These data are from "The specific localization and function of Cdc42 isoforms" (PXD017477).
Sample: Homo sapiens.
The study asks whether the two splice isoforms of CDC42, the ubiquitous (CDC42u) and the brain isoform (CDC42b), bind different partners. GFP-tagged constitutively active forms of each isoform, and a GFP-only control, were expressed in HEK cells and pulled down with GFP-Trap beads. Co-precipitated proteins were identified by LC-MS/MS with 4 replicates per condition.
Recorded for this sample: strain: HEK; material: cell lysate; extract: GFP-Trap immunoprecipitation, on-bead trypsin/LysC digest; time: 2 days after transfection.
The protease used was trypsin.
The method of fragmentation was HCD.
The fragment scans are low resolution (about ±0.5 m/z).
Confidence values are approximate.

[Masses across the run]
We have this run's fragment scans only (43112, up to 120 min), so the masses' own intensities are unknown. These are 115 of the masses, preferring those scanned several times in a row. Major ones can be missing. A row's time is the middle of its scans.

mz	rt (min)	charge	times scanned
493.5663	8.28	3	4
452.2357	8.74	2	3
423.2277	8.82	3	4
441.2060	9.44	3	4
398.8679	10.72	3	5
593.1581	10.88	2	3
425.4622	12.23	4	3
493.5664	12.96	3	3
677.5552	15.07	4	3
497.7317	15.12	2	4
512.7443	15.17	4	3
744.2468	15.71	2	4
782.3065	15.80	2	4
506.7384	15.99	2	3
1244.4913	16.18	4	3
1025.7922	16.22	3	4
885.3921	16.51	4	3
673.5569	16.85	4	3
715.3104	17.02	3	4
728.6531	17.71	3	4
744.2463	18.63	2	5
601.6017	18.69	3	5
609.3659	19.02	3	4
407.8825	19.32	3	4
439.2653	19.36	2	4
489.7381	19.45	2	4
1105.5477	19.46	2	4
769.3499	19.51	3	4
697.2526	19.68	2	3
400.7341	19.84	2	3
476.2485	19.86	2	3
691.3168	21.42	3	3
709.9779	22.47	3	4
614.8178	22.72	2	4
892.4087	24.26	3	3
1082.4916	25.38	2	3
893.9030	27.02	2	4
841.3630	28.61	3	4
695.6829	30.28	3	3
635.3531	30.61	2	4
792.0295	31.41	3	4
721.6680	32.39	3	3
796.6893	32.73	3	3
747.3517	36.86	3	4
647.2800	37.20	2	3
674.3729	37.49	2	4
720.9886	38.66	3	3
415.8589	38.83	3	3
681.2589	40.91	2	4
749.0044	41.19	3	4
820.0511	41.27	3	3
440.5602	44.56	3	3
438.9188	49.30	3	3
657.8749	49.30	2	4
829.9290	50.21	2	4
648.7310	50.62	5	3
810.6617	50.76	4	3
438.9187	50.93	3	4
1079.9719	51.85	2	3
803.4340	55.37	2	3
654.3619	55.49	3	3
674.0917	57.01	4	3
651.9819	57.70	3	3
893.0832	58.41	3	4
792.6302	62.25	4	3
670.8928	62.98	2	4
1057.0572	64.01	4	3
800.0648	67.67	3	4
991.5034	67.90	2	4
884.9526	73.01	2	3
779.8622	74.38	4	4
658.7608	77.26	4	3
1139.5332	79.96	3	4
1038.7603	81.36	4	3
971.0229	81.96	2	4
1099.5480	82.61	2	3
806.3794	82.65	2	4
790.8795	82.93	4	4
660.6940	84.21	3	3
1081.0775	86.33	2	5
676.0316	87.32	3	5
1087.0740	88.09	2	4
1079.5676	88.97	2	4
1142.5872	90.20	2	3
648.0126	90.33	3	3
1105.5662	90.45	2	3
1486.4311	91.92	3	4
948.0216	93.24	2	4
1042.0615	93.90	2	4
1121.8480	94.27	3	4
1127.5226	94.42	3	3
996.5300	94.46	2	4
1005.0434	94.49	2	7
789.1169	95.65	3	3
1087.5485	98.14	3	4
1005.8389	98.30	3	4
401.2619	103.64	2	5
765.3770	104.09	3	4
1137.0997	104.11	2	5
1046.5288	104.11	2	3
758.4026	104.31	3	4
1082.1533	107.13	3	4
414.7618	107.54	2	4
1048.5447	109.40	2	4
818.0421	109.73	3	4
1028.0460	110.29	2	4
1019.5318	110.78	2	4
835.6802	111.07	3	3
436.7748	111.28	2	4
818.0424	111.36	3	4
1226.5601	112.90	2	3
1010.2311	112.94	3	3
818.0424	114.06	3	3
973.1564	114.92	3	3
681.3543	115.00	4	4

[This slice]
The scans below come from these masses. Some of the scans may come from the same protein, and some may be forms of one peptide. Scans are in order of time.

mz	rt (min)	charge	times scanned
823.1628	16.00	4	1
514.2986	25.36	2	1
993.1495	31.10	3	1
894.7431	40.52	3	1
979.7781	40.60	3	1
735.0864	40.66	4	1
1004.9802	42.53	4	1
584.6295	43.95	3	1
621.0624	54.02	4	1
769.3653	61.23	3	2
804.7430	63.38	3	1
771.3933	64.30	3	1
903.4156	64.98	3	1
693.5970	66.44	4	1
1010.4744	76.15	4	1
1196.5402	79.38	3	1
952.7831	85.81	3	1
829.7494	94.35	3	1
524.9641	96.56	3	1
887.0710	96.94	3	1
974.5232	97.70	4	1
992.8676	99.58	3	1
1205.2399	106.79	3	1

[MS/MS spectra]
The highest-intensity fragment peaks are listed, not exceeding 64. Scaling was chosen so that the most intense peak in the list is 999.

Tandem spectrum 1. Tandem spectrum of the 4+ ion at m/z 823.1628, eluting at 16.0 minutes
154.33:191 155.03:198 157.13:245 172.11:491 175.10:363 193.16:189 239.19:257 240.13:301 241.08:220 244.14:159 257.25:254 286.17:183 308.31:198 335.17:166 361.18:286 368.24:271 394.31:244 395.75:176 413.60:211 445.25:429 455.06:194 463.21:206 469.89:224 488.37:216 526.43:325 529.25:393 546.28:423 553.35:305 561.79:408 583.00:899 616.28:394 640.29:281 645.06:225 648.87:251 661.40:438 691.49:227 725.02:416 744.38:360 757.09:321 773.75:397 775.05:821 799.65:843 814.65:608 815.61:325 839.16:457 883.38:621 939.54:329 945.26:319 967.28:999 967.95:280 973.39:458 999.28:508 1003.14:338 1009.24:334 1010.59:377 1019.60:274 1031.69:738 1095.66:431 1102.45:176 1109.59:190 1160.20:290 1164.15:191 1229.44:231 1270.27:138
Best candidate: RRQQQQLLIQQQQQQQQQQTQQNHMS (0.99)
From: Protein lin-7 homolog A (LIN7A, O14910)
Peak identities: b(2)^2+ = 157.13, b(6)^2+ = 413.60, b(7)^2+ = 469.89, y(4) = 488.37, b(8)^2+ = 526.43, b(9)^2+ = 583.00, y(5) = 616.28, b(15)^3+ = 645.06, y(6) = 744.38, b(12)^2+ = 775.05, b(13)^2+ = 839.16, b(15)^2+ = 967.28, y(8) = 973.39, y(16)^2+ = 999.28, y(10) = 1229.44

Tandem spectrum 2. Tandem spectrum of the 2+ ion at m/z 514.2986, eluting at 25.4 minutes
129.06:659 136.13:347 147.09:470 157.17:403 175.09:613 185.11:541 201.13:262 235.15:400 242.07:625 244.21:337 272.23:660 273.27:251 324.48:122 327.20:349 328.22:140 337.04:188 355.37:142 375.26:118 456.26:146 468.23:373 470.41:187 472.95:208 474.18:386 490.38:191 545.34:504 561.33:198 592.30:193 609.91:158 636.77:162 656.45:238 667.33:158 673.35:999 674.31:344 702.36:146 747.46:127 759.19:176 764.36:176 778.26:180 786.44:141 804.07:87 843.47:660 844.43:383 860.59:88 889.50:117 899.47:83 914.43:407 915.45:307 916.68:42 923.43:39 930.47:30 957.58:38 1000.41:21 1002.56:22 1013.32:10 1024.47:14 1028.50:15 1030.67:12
Best candidate: QLLSPKGER (0.98)
From: Protein FAM83H (FAM83H, Q6ZRV2)
Peak identities: y(1)-H2O = 157.17, y(1) = 175.09, b(2) = 242.07, a(3) = 327.20, b(3)-H2O or y(6)^2+ = 337.04, b(3) = 355.37, b(6) = 667.33, y(6) = 673.35, y(6) isotope = 674.31, y(7) = 786.44, y(8) = 899.47

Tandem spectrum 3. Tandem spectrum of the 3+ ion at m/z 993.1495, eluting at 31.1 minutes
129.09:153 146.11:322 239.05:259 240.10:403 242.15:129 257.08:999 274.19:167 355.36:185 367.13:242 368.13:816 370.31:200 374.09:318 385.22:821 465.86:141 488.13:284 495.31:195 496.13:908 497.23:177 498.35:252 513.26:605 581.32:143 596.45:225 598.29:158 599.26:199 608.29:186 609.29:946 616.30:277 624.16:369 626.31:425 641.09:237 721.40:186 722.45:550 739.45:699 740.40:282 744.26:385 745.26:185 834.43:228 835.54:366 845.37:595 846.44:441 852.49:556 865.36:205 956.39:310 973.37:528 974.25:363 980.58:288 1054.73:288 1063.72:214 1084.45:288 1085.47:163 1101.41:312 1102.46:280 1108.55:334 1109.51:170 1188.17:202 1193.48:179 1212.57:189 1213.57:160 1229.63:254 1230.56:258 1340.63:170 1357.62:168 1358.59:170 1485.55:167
Against scan 1, the neutral mass is about 312.20 Da lighter. Shared peaks include scan 1's y(4), y(5), y(6), y(8) and y(10). Moved by the same mass, divided by the ion's charge: scan 1's b(8)^2+ to 370.31 (b(6)^2+ here).
Best candidate: QQQQLLIQQQQQQQQQQTQQNHMS (0.99)
From: Protein lin-7 homolog A (LIN7A, O14910)
Peak identities: b(2)^2+ = 129.09, b(2)-H2O = 239.05, b(2)-NH3 = 240.10, b(2) = 257.08, b(3)-H2O = 367.13, b(3)-NH3 = 368.13, b(6)^2+ = 370.31, y(3) = 374.09, b(3) = 385.22, y(4) = 488.13, b(4)-H2O = 495.31, b(4) = 513.26, a(5) or y(5)-H2O = 598.29, y(5)-NH3 = 599.26, b(5)-H2O = 608.29, b(5)-NH3 = 609.29, y(5) = 616.30, b(5) = 626.31, b(6)-H2O = 721.40, b(6) = 739.45, b(6) isotope = 740.40, y(6) = 744.26, y(6) isotope = 745.26, b(7)-H2O = 834.43, y(7) = 845.37, b(7) = 852.49, y(8)-NH3 = 956.39, y(8) = 973.37, y(8) isotope = 974.25, b(8) = 980.58, y(17)^2+ = 1063.72, y(9)-NH3 = 1084.45, y(9)-NH3 isotope = 1085.47, y(9) = 1101.41, b(9) = 1108.55, b(9) isotope = 1109.51, y(10)-NH3 = 1212.57, y(10)-NH3 isotope = 1213.57, y(10) = 1229.63, y(11)-NH3 = 1340.63, y(11) = 1357.62, y(11) isotope = 1358.59, y(12) = 1485.55

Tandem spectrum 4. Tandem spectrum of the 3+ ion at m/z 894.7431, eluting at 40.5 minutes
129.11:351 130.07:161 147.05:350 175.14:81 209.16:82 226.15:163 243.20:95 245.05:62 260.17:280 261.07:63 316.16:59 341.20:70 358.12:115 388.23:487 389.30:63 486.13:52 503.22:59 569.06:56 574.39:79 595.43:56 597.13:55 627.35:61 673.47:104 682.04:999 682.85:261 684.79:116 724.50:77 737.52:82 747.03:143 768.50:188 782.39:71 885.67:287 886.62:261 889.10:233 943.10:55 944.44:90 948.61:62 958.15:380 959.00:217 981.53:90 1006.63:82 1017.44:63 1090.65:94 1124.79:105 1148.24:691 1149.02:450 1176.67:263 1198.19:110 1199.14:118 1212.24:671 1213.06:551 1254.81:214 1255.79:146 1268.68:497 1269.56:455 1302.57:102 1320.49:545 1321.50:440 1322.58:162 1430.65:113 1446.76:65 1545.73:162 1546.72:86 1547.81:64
Best candidate: [+42.0106]-AMAEGERTECAEPPRDEPPADGALK (0.90)
From: Serine/threonine-protein phosphatase 5 (PPP5C, P53041)
Peak identities: y(1)-H2O = 129.11, y(1) = 147.05, y(2)-NH3 or y(5)-H2O^2+ = 243.20, b(2) = 245.05, y(2) = 260.17, b(3) = 316.16, y(4) = 388.23, y(4) isotope = 389.30, y(5) = 503.22, y(6) = 574.39, y(13)^2+ = 682.04, y(19)^3+ = 684.79, y(14)-H2O^2+ = 737.52, y(8) = 768.50, y(15)^2+ = 782.39, y(18)^2+ = 948.61, b(17)^2+ = 958.15, b(18)^2+ = 1006.63, b(9) = 1017.44, b(20)^2+ = 1090.65, b(21)^2+ = 1148.24, b(22)^2+ = 1176.67, b(23)^2+ = 1212.24, b(24)^2+ = 1268.68, b(12)-H2O = 1302.57, b(12) = 1320.49, b(12) isotope = 1321.50, y(15)-NH3 = 1545.73, y(15)-NH3 isotope = 1546.72

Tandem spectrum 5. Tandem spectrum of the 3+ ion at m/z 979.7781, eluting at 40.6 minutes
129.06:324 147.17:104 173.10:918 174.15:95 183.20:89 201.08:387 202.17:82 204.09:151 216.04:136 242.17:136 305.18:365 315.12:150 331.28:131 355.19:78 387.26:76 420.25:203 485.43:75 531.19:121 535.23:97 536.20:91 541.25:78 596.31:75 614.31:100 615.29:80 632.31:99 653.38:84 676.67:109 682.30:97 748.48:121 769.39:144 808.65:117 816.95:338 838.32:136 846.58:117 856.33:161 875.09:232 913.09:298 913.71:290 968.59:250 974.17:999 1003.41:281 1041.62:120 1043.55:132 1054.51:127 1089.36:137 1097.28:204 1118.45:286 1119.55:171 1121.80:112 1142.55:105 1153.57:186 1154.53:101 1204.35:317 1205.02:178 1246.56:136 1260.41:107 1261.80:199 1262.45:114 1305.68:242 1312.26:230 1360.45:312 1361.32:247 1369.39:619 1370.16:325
Best candidate: SINTDTLSKETDSGKNQDFSSFDDTGK (0.99)
From: Protein NEDD1 (NEDD1, Q8NHV4)
Peak identities: y(1)-H2O = 129.06, y(1) = 147.17, a(2) = 173.10, b(2) = 201.08, y(2) = 204.09, y(3) = 305.18, b(3) = 315.12, y(4) = 420.25, b(5) = 531.19, y(5) = 535.23, b(6)-H2O = 614.31, b(6) = 632.31, b(12)^2+ = 653.38, y(6) = 682.30, y(7) = 769.39, y(15)^2+ = 816.95, y(8)-H2O = 838.32, b(16)^2+ = 846.58, y(8) = 856.33, y(25)^3+ = 913.09, y(9) = 1003.41, b(19)^2+ = 1041.62, y(20)^2+ = 1097.28, y(10) = 1118.45, y(10) isotope = 1119.55, y(21)^2+ = 1153.57, y(22)^2+ = 1204.35, y(11) = 1246.56, y(23)^2+ = 1261.80, b(12) = 1305.68, y(24)^2+ = 1312.26, y(12) = 1360.45, y(12) isotope = 1361.32, y(25)^2+ = 1369.39

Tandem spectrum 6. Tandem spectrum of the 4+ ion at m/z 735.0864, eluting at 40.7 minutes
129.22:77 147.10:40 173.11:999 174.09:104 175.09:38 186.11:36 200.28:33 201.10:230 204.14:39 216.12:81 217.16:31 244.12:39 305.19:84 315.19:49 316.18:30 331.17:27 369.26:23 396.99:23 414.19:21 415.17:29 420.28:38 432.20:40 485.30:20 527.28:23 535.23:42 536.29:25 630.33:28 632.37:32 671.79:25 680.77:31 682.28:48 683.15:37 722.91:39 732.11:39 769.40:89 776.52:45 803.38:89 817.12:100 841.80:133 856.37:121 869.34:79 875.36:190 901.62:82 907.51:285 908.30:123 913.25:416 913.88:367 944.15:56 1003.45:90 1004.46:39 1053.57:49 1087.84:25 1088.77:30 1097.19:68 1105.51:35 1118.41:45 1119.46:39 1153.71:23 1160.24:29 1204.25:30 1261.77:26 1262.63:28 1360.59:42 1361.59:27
Same neutral mass as scan 5, in a different charge state and at about the same time. The peaks in common include that scan's y(10), y(12), y(15)^2+, y(20)^2+, y(21)^2+, y(22)^2+, y(23)^2+ and y(25)^3+.
Best candidate: SINTDTLSKETDSGKNQDFSSFDDTGK (0.99)
From: Protein NEDD1 (NEDD1, Q8NHV4)
Peak identities: y(1) = 147.10, a(2) = 173.11, y(2)-H2O = 186.11, b(2) = 201.10, y(2) = 204.14, y(3) = 305.19, b(3) = 315.19, y(4) = 420.28, y(5) = 535.23, b(6) = 632.37, y(12)^2+ = 680.77, y(6) = 682.28, y(7) = 769.40, y(22)^3+ = 803.38, y(15)^2+ = 817.12, y(23)^3+ = 841.80, y(8) = 856.37, y(24)^3+ = 875.36, b(17)-H2O^2+ = 901.62, y(25)^3+ = 913.25, y(9) = 1003.45, y(9) isotope = 1004.46, y(19)^2+ = 1053.57, y(20)^2+ = 1097.19, y(10) = 1118.41, y(10) isotope = 1119.46, y(21)^2+ = 1153.71, y(22)^2+ = 1204.25, y(23)^2+ = 1261.77, y(12) = 1360.59, y(12) isotope = 1361.59

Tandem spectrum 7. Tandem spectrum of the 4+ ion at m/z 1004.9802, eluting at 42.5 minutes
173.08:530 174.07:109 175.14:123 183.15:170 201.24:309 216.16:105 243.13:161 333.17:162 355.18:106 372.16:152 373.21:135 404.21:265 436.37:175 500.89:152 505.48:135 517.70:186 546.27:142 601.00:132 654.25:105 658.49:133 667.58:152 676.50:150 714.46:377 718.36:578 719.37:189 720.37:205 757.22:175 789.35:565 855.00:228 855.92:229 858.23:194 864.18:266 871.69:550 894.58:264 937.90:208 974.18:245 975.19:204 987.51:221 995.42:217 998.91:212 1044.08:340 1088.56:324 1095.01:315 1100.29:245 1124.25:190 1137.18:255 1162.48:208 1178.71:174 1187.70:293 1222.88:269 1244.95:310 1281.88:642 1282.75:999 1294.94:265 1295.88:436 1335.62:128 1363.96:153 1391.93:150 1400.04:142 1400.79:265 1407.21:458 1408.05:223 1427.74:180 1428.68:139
Best candidate: FREIQQELSSGRN[Deamidated]EGQLNGETNTPIEGNQAGDAAASAR (0.20); or FREIQQELSSGRNEGQLN[Deamidated]GETNTPIEGNQAGDAAASAR (0.20); or FREIQQELSSGR[Deamidated]NEGQLNGETNTPIEGNQAGDAAASAR (0.15); or FREIQQELSSGRNEGQ[Deamidated]LNGETNTPIEGNQAGDAAASAR (0.10); or something else (0.35)
Positional isomers that this scan does not fully resolve.
From: Protein SON (SON, P18583), if the peptide is right
Peak identities for the first candidate: y(1) = 175.14, y(3) = 333.17, y(4) = 404.21, y(6) or b(4) = 546.27, y(15)^2+ = 714.46, y(8) = 718.36, y(8) isotope = 719.37, y(9) = 789.35, b(17)^2+ = 987.51, y(12) = 1088.56, b(22)^2+ = 1244.95, b(37)^3+ = 1281.88, b(23)^2+ = 1295.88, b(24)-NH3^2+ or b(24)-H2O^2+ = 1335.62, y(28)^2+ = 1400.04, b(25)^2+ = 1400.79, y(15) = 1427.74, y(15) isotope = 1428.68

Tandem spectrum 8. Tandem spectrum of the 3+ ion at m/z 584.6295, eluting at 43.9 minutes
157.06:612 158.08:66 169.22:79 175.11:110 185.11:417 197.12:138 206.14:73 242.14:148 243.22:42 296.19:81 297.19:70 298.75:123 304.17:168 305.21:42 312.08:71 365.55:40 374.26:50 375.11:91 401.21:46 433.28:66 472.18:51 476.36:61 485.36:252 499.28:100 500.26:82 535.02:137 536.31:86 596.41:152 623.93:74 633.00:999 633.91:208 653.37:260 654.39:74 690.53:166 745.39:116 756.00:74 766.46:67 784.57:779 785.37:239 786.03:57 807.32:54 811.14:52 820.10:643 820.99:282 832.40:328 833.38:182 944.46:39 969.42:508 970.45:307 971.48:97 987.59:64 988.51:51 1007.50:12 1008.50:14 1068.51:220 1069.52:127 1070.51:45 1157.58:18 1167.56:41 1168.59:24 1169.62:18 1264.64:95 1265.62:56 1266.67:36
Best candidate: IAGMDPVVHSALQEER (0.99)
From: 4'-phosphopantetheine phosphatase (PANK4, Q9NVE7)
Peak identities: y(1)-H2O or a(2) = 157.06, y(1) = 175.11, b(2) = 185.11, b(3) = 242.14, y(2) = 304.17, y(3) = 433.28, y(8)-H2O^2+ = 476.36, y(8)^2+ = 485.36, y(9)^2+ = 535.02, b(12)^2+ = 596.41, y(11)-H2O^2+ = 623.93, y(11)^2+ = 633.00, y(12)^2+ = 690.53, y(6) = 745.39, y(13)^2+ = 756.00, y(14)^2+ = 784.57, y(15)^2+ = 820.10, y(7) = 832.40, y(7) isotope = 833.38, y(8) = 969.42, y(8) isotope = 970.45, b(10) = 1007.50, y(9) = 1068.51, y(9) isotope = 1069.52, y(10) = 1167.56, y(10) isotope = 1168.59, y(11) = 1264.64, y(11) isotope = 1265.62

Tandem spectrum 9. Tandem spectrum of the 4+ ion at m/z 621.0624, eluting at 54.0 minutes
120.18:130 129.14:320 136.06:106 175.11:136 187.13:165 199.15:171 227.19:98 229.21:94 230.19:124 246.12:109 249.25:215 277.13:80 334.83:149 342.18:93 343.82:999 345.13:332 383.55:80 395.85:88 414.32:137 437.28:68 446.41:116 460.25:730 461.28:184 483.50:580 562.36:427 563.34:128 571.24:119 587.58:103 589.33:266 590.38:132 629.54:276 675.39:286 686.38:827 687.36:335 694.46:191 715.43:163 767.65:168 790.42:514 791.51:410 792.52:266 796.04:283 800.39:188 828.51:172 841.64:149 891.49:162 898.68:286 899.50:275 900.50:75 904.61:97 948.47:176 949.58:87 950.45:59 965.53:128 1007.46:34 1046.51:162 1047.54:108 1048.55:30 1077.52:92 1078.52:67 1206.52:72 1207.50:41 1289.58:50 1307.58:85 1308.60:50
Best candidate: LRYEIDTGEETKFVNPEDVAR (0.99)
From: Heat shock 70 kDa protein 14 (HSPA14, Q0VDF9)
Peak identities: Imm-F = 120.18, Imm-Y = 136.06, y(1) = 175.11, y(2)-NH3 = 229.21, y(2) = 246.12, y(6)^2+ = 343.82, y(3) = 345.13, b(6)^2+ = 395.85, b(7)-H2O^2+ = 437.28, b(7)^2+ = 446.41, y(4) = 460.25, y(4) isotope = 461.28, b(4) = 562.36, b(4) isotope = 563.34, y(5)-H2O = 571.24, y(5) = 589.33, y(5) isotope = 590.38, y(11)-H2O^2+ = 629.54, b(5) = 675.39, y(6) = 686.38, y(6) isotope = 687.36, y(13)^2+ = 767.65, b(6) = 790.42, y(14)^2+ = 796.04, y(7) = 800.39, b(14)^2+ = 841.64, b(7) = 891.49, b(15)^2+ = 898.68, y(8) = 899.50, y(8) isotope = 900.50, b(8) = 948.47, b(8) isotope = 949.58, y(9) = 1046.51, y(9) isotope = 1047.54, b(9) = 1077.52, b(9) isotope = 1078.52, b(10) = 1206.52, b(10) isotope = 1207.50, b(11)-H2O = 1289.58, b(11) = 1307.58, b(11) isotope = 1308.60

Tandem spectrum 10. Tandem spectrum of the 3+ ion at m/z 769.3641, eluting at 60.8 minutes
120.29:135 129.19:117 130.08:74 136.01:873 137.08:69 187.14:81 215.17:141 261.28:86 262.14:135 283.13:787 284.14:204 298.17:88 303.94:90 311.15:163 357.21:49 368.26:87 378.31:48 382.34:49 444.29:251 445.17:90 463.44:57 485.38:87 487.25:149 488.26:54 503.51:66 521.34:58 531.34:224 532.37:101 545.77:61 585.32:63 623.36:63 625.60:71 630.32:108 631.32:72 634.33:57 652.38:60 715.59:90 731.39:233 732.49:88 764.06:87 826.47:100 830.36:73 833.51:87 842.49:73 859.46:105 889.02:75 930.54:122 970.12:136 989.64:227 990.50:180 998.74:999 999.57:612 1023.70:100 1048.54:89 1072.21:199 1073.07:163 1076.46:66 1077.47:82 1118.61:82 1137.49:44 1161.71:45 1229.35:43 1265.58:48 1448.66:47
Best candidate: YFGGTEDRLSCFAQTVSPAEK (0.90)
From: Fascin (FSCN1, Q16658)
Peak identities: Imm-F = 120.29, y(1)-H2O = 129.19, Imm-Y = 136.01, a(2) = 283.13, b(2) = 311.15, b(3) = 368.26, y(4) = 444.29, y(4) isotope = 445.17, y(5) = 531.34, y(5) isotope = 532.37, y(6) = 630.32, y(12)^2+ = 634.33, y(7) = 731.39, y(7) isotope = 732.49, y(15)^2+ = 826.47, y(8)-NH3 = 842.49, y(8) = 859.46, y(9) = 930.54, y(18)^2+ = 970.12, y(19)-H2O^2+ = 989.64, y(19)^2+ = 998.74, y(20)^2+ = 1072.21, y(10) = 1077.47

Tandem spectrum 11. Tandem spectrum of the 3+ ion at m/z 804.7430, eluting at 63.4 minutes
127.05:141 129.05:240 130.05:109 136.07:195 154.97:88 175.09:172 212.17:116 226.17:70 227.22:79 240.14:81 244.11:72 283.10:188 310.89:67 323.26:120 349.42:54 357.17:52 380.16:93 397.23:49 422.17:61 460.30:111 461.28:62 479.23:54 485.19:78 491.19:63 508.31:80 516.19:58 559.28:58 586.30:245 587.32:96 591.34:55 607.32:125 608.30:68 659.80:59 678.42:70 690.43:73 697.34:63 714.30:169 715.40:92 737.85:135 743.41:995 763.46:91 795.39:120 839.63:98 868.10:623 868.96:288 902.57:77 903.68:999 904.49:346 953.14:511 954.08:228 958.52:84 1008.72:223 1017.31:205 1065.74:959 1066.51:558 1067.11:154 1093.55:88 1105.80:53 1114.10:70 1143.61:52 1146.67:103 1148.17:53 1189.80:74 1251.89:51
Best candidate: AGGPPQVAGAQAACSEDRMTLLLR (0.90)
From: Centromere protein H (CENPH, Q9H3R5)
Peak identities: b(2) = 129.05, y(1) = 175.09, b(4) = 283.10, b(5) = 380.16, b(6)-NH3 = 491.19, b(6) = 508.31, b(7) = 607.32, b(8) = 678.42, y(21)^3+ = 743.41, y(14)-NH3^2+ or y(14)-H2O^2+ = 795.39, y(15)^2+ = 839.63, y(16)^2+ = 868.10, y(7) = 902.57, y(17)^2+ = 903.68, y(18)^2+ = 953.14, y(19)^2+ = 1017.31, y(20)^2+ = 1065.74, y(21)^2+ = 1114.10, y(9) = 1146.67

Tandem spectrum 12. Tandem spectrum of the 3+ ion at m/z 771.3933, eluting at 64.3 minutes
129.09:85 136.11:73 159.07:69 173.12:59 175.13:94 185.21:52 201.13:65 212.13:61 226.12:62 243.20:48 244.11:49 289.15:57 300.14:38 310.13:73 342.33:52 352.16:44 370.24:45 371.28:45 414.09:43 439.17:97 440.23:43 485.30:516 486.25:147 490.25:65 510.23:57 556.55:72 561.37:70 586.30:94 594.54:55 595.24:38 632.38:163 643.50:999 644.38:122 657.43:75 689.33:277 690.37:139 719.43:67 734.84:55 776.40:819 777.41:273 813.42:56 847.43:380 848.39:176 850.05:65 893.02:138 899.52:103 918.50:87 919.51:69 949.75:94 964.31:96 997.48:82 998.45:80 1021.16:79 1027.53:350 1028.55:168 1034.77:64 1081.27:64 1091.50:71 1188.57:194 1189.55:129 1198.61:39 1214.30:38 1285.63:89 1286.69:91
Best candidate: KQIWTLEQPPDEAGSAAVCLR (0.90)
From: Fascin (FSCN1, Q16658)
Peak identities: b(2)^2+ = 129.09, Imm-W = 159.07, y(1) = 175.13, a(3) = 342.33, b(3)-H2O = 352.16, b(3) = 370.24, y(4) = 490.25, y(5) = 561.37, y(6) = 632.38, y(13)^2+ = 643.50, b(5) = 657.43, y(7) = 719.43, y(8) = 776.40, y(8) isotope = 777.41, y(9) = 847.43, y(9) isotope = 848.39, b(7) = 899.52, b(8) = 1027.53, y(11) = 1091.50, y(12) = 1188.57, y(12) isotope = 1189.55, y(13) = 1285.63

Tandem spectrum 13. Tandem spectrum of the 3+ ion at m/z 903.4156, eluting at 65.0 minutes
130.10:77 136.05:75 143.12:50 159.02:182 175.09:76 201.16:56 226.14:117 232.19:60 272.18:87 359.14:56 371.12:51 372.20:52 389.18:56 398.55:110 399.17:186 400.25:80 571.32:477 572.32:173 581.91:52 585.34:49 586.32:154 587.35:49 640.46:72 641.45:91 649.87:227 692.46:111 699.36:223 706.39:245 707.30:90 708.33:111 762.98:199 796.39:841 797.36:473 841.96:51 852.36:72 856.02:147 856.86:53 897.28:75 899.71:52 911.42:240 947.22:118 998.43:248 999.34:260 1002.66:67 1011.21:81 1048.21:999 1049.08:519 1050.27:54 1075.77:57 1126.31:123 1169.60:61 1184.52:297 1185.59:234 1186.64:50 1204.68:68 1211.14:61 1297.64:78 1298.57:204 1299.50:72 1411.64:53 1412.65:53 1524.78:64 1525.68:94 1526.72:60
Best candidate: NRQPPDSGPMCDLLWSDPQPQNGR (0.90)
From: Serine/threonine-protein phosphatase 5 (PPP5C, P53041)
Peak identities: b(2)^2+ = 136.05, Imm-W = 159.02, y(1) = 175.09, y(2) = 232.19, a(3) = 371.12, b(7)^2+ or y(7)^2+ = 398.55, b(3) = 399.17, y(5) = 571.32, y(5) isotope = 572.32, b(12)^2+ = 649.87, y(6) = 699.36, b(6) = 708.33, b(14)^2+ = 762.98, y(7) = 796.39, y(7) isotope = 797.36, b(8) = 852.36, b(15)^2+ = 856.02, y(8) = 911.42, y(9) = 998.43, y(10) = 1184.52, y(10) isotope = 1185.59, b(12) = 1298.57, b(12) isotope = 1299.50, b(13) = 1411.64, b(13) isotope = 1412.65, b(14) = 1524.78, y(13) = 1525.68, y(13) isotope = 1526.72

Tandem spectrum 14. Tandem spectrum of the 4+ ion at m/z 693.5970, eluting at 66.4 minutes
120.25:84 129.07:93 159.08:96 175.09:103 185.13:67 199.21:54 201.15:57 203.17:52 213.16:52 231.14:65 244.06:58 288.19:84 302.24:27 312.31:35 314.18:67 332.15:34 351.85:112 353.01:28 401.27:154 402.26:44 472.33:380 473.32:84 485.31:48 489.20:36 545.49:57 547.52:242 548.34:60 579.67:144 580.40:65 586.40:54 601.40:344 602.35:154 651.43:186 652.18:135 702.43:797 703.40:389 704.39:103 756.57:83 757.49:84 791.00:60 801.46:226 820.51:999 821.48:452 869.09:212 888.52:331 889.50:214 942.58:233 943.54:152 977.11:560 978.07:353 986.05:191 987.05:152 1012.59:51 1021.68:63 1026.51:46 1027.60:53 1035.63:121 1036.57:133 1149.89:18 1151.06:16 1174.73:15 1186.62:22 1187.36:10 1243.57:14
Best candidate: KGYFEDRRPSANCDPFSVTEALIR (0.90)
From: Glutamine synthetase (GLUL, P15104)
Peak identities: Imm-F = 120.25, y(1) = 175.09, y(3)^2+ = 201.15, y(2) = 288.19, b(3)-NH3 = 332.15, y(6)^2+ = 351.85, y(3) = 401.27, y(3) isotope = 402.26, y(4) = 472.33, y(4) isotope = 473.32, b(14)^3+ = 547.52, b(15)^3+ = 579.67, y(5) = 601.40, y(5) isotope = 602.35, y(6) = 702.43, y(6) isotope = 703.40, y(7) = 801.46, b(14)^2+ = 820.51, b(15)^2+ = 869.09, y(8) = 888.52, y(8) isotope = 889.50, b(16)^2+ = 942.58, b(17)-H2O^2+ = 977.11, b(17)^2+ = 986.05, b(18)-H2O^2+ = 1026.51, y(9) = 1035.63

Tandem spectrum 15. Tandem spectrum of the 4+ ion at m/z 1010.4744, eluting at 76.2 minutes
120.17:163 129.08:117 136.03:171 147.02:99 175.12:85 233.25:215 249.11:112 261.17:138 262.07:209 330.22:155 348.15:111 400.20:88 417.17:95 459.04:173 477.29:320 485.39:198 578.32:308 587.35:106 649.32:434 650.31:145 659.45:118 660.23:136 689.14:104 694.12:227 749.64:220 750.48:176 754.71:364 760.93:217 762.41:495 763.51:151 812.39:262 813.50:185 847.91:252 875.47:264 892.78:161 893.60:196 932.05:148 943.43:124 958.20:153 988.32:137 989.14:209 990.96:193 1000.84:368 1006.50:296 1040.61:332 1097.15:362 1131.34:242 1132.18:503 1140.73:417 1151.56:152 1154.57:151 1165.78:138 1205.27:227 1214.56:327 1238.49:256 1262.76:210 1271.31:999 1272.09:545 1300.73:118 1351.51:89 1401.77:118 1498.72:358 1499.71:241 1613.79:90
Best candidate: SNNTSKPSHSVDAHTAEVNCLSFNPYSEFILATGSADK (0.90)
From: Histone-binding protein RBBP4 (RBBP4, Q09028)
Peak identities: Imm-F = 120.17, y(1)-H2O = 129.08, Imm-Y = 136.03, y(1) = 147.02, y(2) = 262.07, b(4)-NH3 = 400.20, b(4) = 417.17, y(5) = 477.29, y(6) = 578.32, y(7) = 649.32, y(7) isotope = 650.31, b(20)^3+ = 694.12, b(22)^3+ = 760.93, y(8) = 762.41, y(8) isotope = 763.51, b(24)^3+ = 847.91, y(9) = 875.47, b(18)^2+ = 932.05, b(19)^2+ = 989.14, y(28)^3+ = 1000.84, b(20)^2+ = 1040.61, b(21)^2+ = 1097.15, b(22)^2+ = 1140.73, y(11) = 1151.56, b(32)^3+ = 1154.57, b(23)-H2O^2+ = 1205.27, y(12) or y(23)^2+ = 1238.49, b(24)^2+ = 1271.31, y(13) = 1401.77, y(14) = 1498.72, y(14) isotope = 1499.71

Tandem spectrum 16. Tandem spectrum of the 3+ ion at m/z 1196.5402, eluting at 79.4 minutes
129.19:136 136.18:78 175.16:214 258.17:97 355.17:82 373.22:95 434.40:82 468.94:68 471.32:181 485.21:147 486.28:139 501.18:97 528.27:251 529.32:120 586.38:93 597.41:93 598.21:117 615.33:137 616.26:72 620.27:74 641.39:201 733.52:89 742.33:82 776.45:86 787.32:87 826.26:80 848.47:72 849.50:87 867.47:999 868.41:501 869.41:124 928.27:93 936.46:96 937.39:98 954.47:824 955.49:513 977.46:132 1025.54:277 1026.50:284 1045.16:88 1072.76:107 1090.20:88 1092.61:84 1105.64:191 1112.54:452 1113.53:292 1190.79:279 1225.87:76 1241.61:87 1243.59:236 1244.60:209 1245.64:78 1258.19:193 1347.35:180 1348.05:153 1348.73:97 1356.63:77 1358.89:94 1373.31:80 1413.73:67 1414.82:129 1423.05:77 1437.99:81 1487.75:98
Best candidate: GAEQDNPNQYSW[Oxidation]GENYAGSSGLMSASPELGPAQR via the M+3 peak (0.50); or GAEQDNPNQYSWGENYAGSSGLM[Oxidation]SASPELGPAQR via the M+3 peak (0.15); or GAEQDNPNQ[Deamidated]YSWGENYAGSSGLM[Oxidation]SASPELGPAQR via the M+2 peak (0.10); or GAEQDNPN[Deamidated]QYSWGENYAGSSGLM[Oxidation]SASPELGPAQR via the M+2 peak (0.05); or something else (0.20)
From: 4'-phosphopantetheine phosphatase (PANK4, Q9NVE7)
Peak identities for the first candidate: b(2) = 129.19, Imm-Y = 136.18, y(1) = 175.16, b(3) = 258.17, y(8)^2+ = 434.40, y(4) = 471.32, b(5) = 501.18, y(5) = 528.27, b(6)-NH3 = 598.21, b(6) = 615.33, b(6) isotope = 616.26, y(6) = 641.39, b(8) = 826.26, y(8)-H2O or y(18)-H2O^2+ = 849.50, y(8) = 867.47, y(8) isotope = 868.41, y(9)-H2O or b(9)-H2O = 936.46, b(9)-NH3 or y(9)-NH3 = 937.39, y(9) = 954.47, y(9) isotope = 955.49, y(10) = 1025.54, y(22)^2+ = 1090.20, y(11) = 1112.54, y(11) isotope = 1113.53, y(12) = 1243.59, y(12) isotope = 1244.60, y(13) = 1356.63, y(14) = 1413.73

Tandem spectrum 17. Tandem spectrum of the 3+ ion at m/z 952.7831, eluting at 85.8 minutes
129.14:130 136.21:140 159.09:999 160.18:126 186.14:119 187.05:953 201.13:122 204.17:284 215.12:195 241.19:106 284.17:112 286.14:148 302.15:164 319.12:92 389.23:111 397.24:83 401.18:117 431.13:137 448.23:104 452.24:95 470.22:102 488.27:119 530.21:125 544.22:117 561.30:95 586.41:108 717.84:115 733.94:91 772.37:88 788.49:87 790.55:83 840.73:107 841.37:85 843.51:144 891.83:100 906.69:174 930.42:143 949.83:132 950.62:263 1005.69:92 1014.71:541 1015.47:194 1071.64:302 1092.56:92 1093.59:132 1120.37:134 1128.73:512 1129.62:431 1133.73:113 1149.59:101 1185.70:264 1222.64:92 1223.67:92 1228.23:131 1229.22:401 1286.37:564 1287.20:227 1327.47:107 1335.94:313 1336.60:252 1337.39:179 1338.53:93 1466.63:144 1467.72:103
Best candidate: SVVDSLDIESMTIEDEYSGPKLEDGK (0.99)
From: Serine/threonine-protein phosphatase 5 (PPP5C, P53041)
Peak identities: y(1)-H2O = 129.14, a(2) = 159.09, y(2)-H2O = 186.14, b(2) = 187.05, y(2) = 204.17, b(3) = 286.14, y(3)-NH3 = 302.15, y(3) = 319.12, b(4) = 401.18, y(4)-NH3 = 431.13, y(4) = 448.23, b(5)-H2O = 470.22, b(5) = 488.27, y(5)-NH3 = 544.22, y(5) = 561.30, y(13)^2+ = 733.94, y(14)^2+ or y(21)^3+ = 790.55, y(15)^2+ = 840.73, y(8) = 843.51, y(16)^2+ = 906.69, y(9) = 930.42, y(17)^2+ = 949.83, y(18)^2+ = 1014.71, y(10) = 1093.59, y(20)^2+ = 1128.73, y(11) = 1222.64, y(23)^2+ = 1286.37, y(24)^2+ = 1335.94, y(13) = 1466.63, y(13) isotope = 1467.72

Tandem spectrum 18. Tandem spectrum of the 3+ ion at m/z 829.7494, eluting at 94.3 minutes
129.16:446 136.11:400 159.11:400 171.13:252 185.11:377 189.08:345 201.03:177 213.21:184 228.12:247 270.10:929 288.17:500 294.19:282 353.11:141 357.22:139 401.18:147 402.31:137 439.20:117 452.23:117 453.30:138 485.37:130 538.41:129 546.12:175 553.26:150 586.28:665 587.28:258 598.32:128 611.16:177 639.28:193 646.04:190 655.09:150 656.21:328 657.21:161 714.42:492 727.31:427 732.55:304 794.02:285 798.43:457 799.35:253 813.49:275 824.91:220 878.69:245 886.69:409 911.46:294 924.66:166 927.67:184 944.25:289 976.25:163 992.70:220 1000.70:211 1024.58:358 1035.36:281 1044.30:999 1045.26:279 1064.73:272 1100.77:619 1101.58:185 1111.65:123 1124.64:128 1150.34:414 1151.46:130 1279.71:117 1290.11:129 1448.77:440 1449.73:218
Best candidate: STVLSLDWHPNNVLLAAGSCDFK (0.90)
From: Actin-related protein 2/3 complex subunit 1A (ARPC1A, Q92747) (or a close relative)
Peak identities: y(1)-H2O = 129.16, Imm-W = 159.11, b(2)-H2O = 171.13, b(2) = 189.08, b(3)-H2O = 270.10, b(3) = 288.17, y(2) = 294.19, b(4) = 401.18, y(11)-H2O^2+ = 553.26, y(6)-NH3 = 639.28, y(6) = 656.21, y(6) isotope = 657.21, y(7) = 727.31, b(13)^2+ = 732.55, y(8) = 798.43, y(8) isotope = 799.35, y(16)^2+ = 886.69, y(9) = 911.46, y(17)^2+ = 944.25, y(18)^2+ = 1000.70, y(10) = 1024.58, y(19)^2+ = 1044.30, y(20)^2+ = 1100.77, y(21)^2+ = 1150.34, y(14) = 1448.77, y(14) isotope = 1449.73

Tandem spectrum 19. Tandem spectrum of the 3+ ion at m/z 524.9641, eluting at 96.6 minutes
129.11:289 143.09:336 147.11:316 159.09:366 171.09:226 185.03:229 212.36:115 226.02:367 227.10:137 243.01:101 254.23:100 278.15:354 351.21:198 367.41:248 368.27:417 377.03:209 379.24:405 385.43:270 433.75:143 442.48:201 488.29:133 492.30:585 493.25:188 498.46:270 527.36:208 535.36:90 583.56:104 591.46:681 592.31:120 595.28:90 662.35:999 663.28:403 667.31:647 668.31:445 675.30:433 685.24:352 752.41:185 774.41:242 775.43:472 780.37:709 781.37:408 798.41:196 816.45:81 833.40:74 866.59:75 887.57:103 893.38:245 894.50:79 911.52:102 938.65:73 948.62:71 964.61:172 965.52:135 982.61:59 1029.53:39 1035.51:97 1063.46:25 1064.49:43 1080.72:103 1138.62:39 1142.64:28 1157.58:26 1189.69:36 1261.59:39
Best candidate: ENGLRDILAVLTMK (0.99)
From: Heat shock 70 kDa protein 14 (HSPA14, Q0VDF9)
Peak identities: y(1)-H2O = 129.11, y(1) = 147.11, y(2) = 278.15, y(3) = 379.24, y(4) = 492.30, y(4) isotope = 493.25, y(5) = 591.46, y(5) isotope = 592.31, y(6) = 662.35, y(6) isotope = 663.28, b(6)-H2O = 667.31, b(6) = 685.24, y(7) = 775.43, b(7)-H2O = 780.37, b(7)-H2O isotope = 781.37, b(7) = 798.41, b(8) = 911.52, b(9) = 982.61, b(10)-NH3 = 1064.49, y(10)-NH3 = 1142.64

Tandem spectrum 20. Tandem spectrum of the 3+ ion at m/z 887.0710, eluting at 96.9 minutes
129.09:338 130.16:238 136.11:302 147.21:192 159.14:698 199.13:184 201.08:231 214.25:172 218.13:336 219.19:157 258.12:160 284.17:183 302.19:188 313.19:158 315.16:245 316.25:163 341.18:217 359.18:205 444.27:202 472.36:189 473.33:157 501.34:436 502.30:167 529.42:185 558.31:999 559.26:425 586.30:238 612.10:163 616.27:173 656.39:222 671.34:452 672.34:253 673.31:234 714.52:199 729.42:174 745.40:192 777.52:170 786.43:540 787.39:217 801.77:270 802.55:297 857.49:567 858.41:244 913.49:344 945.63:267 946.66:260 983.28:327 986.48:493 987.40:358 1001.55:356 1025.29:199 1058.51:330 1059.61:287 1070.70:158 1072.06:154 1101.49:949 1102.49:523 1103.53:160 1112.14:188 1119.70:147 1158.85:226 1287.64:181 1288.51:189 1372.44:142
Best candidate: MGIGLGSENAAGPCNWDEADIGPWAK (0.90)
From: Melanoma-associated antigen D2 (MAGED2, Q9UNF1)
Peak identities: y(1)-H2O = 129.09, y(1) = 147.21, Imm-W = 159.14, y(2)-NH3 = 201.08, y(2) = 218.13, b(3)-H2O = 284.17, b(3) = 302.19, b(4)-H2O = 341.18, b(4) = 359.18, a(5) = 444.27, b(5) = 472.36, y(4) = 501.34, y(4) isotope = 502.30, b(6) = 529.42, y(5) = 558.31, y(5) isotope = 559.26, b(7) = 616.27, y(6) = 671.34, y(6) isotope = 672.34, b(8) = 745.40, y(7) = 786.43, y(7) isotope = 787.39, y(14)^2+ = 801.77, y(8) = 857.49, y(8) isotope = 858.41, y(9) = 986.48, y(9) isotope = 987.40, b(11) = 1001.55, b(12) = 1058.51, y(10) = 1101.49, y(10) isotope = 1102.49, b(23)-H2O^2+ = 1119.70, y(11) = 1287.64

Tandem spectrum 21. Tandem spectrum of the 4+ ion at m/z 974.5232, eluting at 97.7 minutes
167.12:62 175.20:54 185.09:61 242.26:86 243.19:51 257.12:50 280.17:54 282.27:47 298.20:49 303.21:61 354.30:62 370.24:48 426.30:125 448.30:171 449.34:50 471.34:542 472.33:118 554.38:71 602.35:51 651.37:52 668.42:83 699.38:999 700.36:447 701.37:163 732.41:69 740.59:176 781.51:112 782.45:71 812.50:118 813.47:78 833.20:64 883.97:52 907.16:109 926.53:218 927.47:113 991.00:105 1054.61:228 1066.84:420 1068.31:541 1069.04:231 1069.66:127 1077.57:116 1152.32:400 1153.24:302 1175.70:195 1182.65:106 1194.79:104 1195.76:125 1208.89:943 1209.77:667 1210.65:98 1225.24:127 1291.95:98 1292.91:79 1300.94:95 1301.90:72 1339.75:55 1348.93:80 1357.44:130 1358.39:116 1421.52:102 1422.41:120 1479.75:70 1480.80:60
Best candidate: IQGAPSSHWLPQQPHFPLLPALPSLQQNLPMPAQR (0.99)
From: NEDD4-binding protein 1 (N4BP1, O75113)
Peak identities: y(1) = 175.20, b(2) = 242.26, b(3)-NH3 = 282.27, y(2) = 303.21, b(4) = 370.24, y(4) = 471.34, y(4) isotope = 472.33, b(6) = 554.38, y(5) = 602.35, y(6) = 699.38, y(6) isotope = 700.36, y(13)^2+ = 740.59, y(7) = 812.50, y(7) isotope = 813.47, y(8) = 926.53, y(8) isotope = 927.47, y(9) = 1054.61, b(19)^2+ = 1068.31, b(10) = 1077.57, b(21)^2+ = 1152.32, y(21)-H2O^2+ = 1175.70, y(10) = 1182.65, b(22)^2+ = 1208.89, b(24)-H2O^2+ = 1291.95, b(24)^2+ = 1300.94, b(25)^2+ = 1357.44, b(26)^2+ = 1421.52, y(13) = 1479.75, y(13) isotope = 1480.80

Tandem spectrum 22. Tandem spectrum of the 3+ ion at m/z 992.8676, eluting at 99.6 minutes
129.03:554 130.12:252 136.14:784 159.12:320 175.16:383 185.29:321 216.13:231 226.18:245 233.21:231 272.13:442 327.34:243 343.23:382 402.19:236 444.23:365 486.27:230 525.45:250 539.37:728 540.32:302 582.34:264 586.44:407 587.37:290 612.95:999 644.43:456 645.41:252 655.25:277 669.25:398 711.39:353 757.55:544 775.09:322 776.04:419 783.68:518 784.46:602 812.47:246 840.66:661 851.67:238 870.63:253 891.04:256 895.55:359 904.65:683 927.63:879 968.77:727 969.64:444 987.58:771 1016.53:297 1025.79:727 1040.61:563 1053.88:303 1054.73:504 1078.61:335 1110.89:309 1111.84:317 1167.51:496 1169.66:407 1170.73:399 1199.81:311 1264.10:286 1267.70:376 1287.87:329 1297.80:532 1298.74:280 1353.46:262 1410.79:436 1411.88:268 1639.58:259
Best candidate: RDPNVTEQHFLTQLQELGILSLTPAR (0.99)
From: NEDD4-binding protein 1 (N4BP1, O75113)
Peak identities: a(1) = 129.03, y(1) = 175.16, b(3)^2+ = 185.29, b(4)-H2O^2+ = 233.21, b(2) = 272.13, y(3) = 343.23, y(4) = 444.23, b(9)^2+ or y(5)-H2O = 539.37, b(5) = 582.34, b(10)^2+ = 612.95, y(6) = 644.43, y(6) isotope = 645.41, b(11)^2+ = 669.25, y(7) = 757.55, b(13)-H2O^2+ = 775.09, b(7) = 812.47, b(14)^2+ = 840.66, y(8) = 870.63, b(15)^2+ = 904.65, y(9) = 927.63, b(17)-H2O^2+ = 1016.53, b(17)^2+ = 1025.79, y(10) = 1040.61, b(18)^2+ = 1053.88, b(19)^2+ = 1110.89, b(20)^2+ = 1167.51, y(11) = 1169.66, y(12) = 1297.80, y(12) isotope = 1298.74, y(24)^2+ = 1353.46, y(25)^2+ or y(13) = 1410.79

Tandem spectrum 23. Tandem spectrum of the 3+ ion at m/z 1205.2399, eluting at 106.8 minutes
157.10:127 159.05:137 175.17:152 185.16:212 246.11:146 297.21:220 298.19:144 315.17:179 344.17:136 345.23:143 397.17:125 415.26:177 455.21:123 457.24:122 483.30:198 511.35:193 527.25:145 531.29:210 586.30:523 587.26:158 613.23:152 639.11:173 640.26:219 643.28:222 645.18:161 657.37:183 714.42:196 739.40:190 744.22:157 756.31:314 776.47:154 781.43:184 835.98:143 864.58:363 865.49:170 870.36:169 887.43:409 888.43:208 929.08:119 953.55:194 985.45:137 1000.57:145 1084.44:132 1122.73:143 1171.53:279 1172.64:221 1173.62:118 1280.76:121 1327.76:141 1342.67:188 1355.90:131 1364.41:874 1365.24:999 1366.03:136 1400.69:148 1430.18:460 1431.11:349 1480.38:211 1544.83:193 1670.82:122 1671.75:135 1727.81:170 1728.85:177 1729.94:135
Best candidate: IAGTNAEVMPAQWEFQIGPCEGISMGDHLWVAR (0.90)
From: Glutamine synthetase (GLUL, P15104)
Peak identities: a(2) or y(1)-H2O = 157.10, Imm-W = 159.05, y(1) = 175.17, b(2) = 185.16, y(2) = 246.11, a(4) = 315.17, y(3) = 345.23, b(5) = 457.24, y(4) = 531.29, y(10)^2+ = 586.30, b(7)-NH3 = 640.26, b(7) = 657.37, b(8)-NH3 = 739.40, b(8) = 756.31, y(6) = 781.43, y(15)^2+ = 835.98, y(16)^2+ = 864.58, b(9)-NH3 = 870.36, b(9) or b(16)^2+ = 887.43, y(8) = 953.55, y(18)^2+ = 985.45, y(9) = 1084.44, y(10) = 1171.53, y(10) isotope = 1172.64, y(24)^2+ = 1364.41, y(15) = 1670.82, y(15) isotope = 1671.75, y(16) = 1727.81, y(16) isotope = 1728.85

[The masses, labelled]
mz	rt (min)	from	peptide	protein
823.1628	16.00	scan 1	RRQQQQLLIQQQQQQQQQQTQQNHMS	LIN7A
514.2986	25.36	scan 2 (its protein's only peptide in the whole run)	QLLSPKGER	FAM83H (rests on one peptide)
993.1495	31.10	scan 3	QQQQLLIQQQQQQQQQQTQQNHMS	LIN7A
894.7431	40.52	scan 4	[+42.0106]-AMAEGERTECAEPPRDEPPADGALK	PPP5C
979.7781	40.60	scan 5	SINTDTLSKETDSGKNQDFSSFDDTGK	NEDD1
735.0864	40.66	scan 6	SINTDTLSKETDSGKNQDFSSFDDTGK	NEDD1
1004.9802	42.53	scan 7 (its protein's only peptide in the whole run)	FREIQQELSSGRN[Deamidated]EGQLNGETNTPIEGNQAGDAAASAR (only a guess)	SON, if the peptide is right (rests on one peptide)
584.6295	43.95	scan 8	IAGMDPVVHSALQEER	PANK4
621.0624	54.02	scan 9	LRYEIDTGEETKFVNPEDVAR	HSPA14
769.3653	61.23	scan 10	YFGGTEDRLSCFAQTVSPAEK	FSCN1
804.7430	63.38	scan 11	AGGPPQVAGAQAACSEDRMTLLLR	CENPH
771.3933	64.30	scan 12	KQIWTLEQPPDEAGSAAVCLR	FSCN1
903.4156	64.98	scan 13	NRQPPDSGPMCDLLWSDPQPQNGR	PPP5C
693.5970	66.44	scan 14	KGYFEDRRPSANCDPFSVTEALIR	GLUL
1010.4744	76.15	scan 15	SNNTSKPSHSVDAHTAEVNCLSFNPYSEFILATGSADK	RBBP4
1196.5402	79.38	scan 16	GAEQDNPNQYSW[Oxidation]GENYAGSSGLMSASPELGPAQR via the M+3 peak (modification uncertain)	PANK4
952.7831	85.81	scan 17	SVVDSLDIESMTIEDEYSGPKLEDGK	PPP5C
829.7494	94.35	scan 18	STVLSLDWHPNNVLLAAGSCDFK	ARPC1A (or a close relative)
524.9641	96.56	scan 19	ENGLRDILAVLTMK	HSPA14
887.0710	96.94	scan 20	MGIGLGSENAAGPCNWDEADIGPWAK	MAGED2
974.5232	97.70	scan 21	IQGAPSSHWLPQQPHFPLLPALPSLQQNLPMPAQR	N4BP1
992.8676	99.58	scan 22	RDPNVTEQHFLTQLQELGILSLTPAR	N4BP1
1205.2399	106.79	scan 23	IAGTNAEVMPAQWEFQIGPCEGISMGDHLWVAR	GLUL

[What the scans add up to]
- Scans 1 and 3: 2 peptides of Protein lin-7 homolog A (LIN7A, O14910). These scans cover residues 208-233 of its 233 residues.
- Scans 4, 13 and 17: 3 peptides of Serine/threonine-protein phosphatase 5 (PPP5C, P53041). These scans cover residues 2-26, 160-185 and 372-395 of its 499 residues.
- Scans 8 and 16: 2 peptides of 4'-phosphopantetheine phosphatase (PANK4, Q9NVE7). These scans cover residues 368-401 and 672-687 of its 773 residues.
- Scans 9 and 19: 2 peptides of Heat shock 70 kDa protein 14 (HSPA14, Q0VDF9). These scans cover residues 98-118 and 470-483 of its 509 residues.
- Scans 10 and 12: 2 peptides of Fascin (FSCN1, Q16658). These scans cover residues 43-63 and 111-131 of its 493 residues.
- Scans 14 and 23: 2 peptides of Glutamine synthetase (GLUL, P15104). These scans cover residues 190-222 and 334-357 of its 373 residues.
- Scans 21 and 22: 2 peptides of NEDD4-binding protein 1 (N4BP1, O75113). These scans cover residues 668-693 and 815-849 of its 896 residues.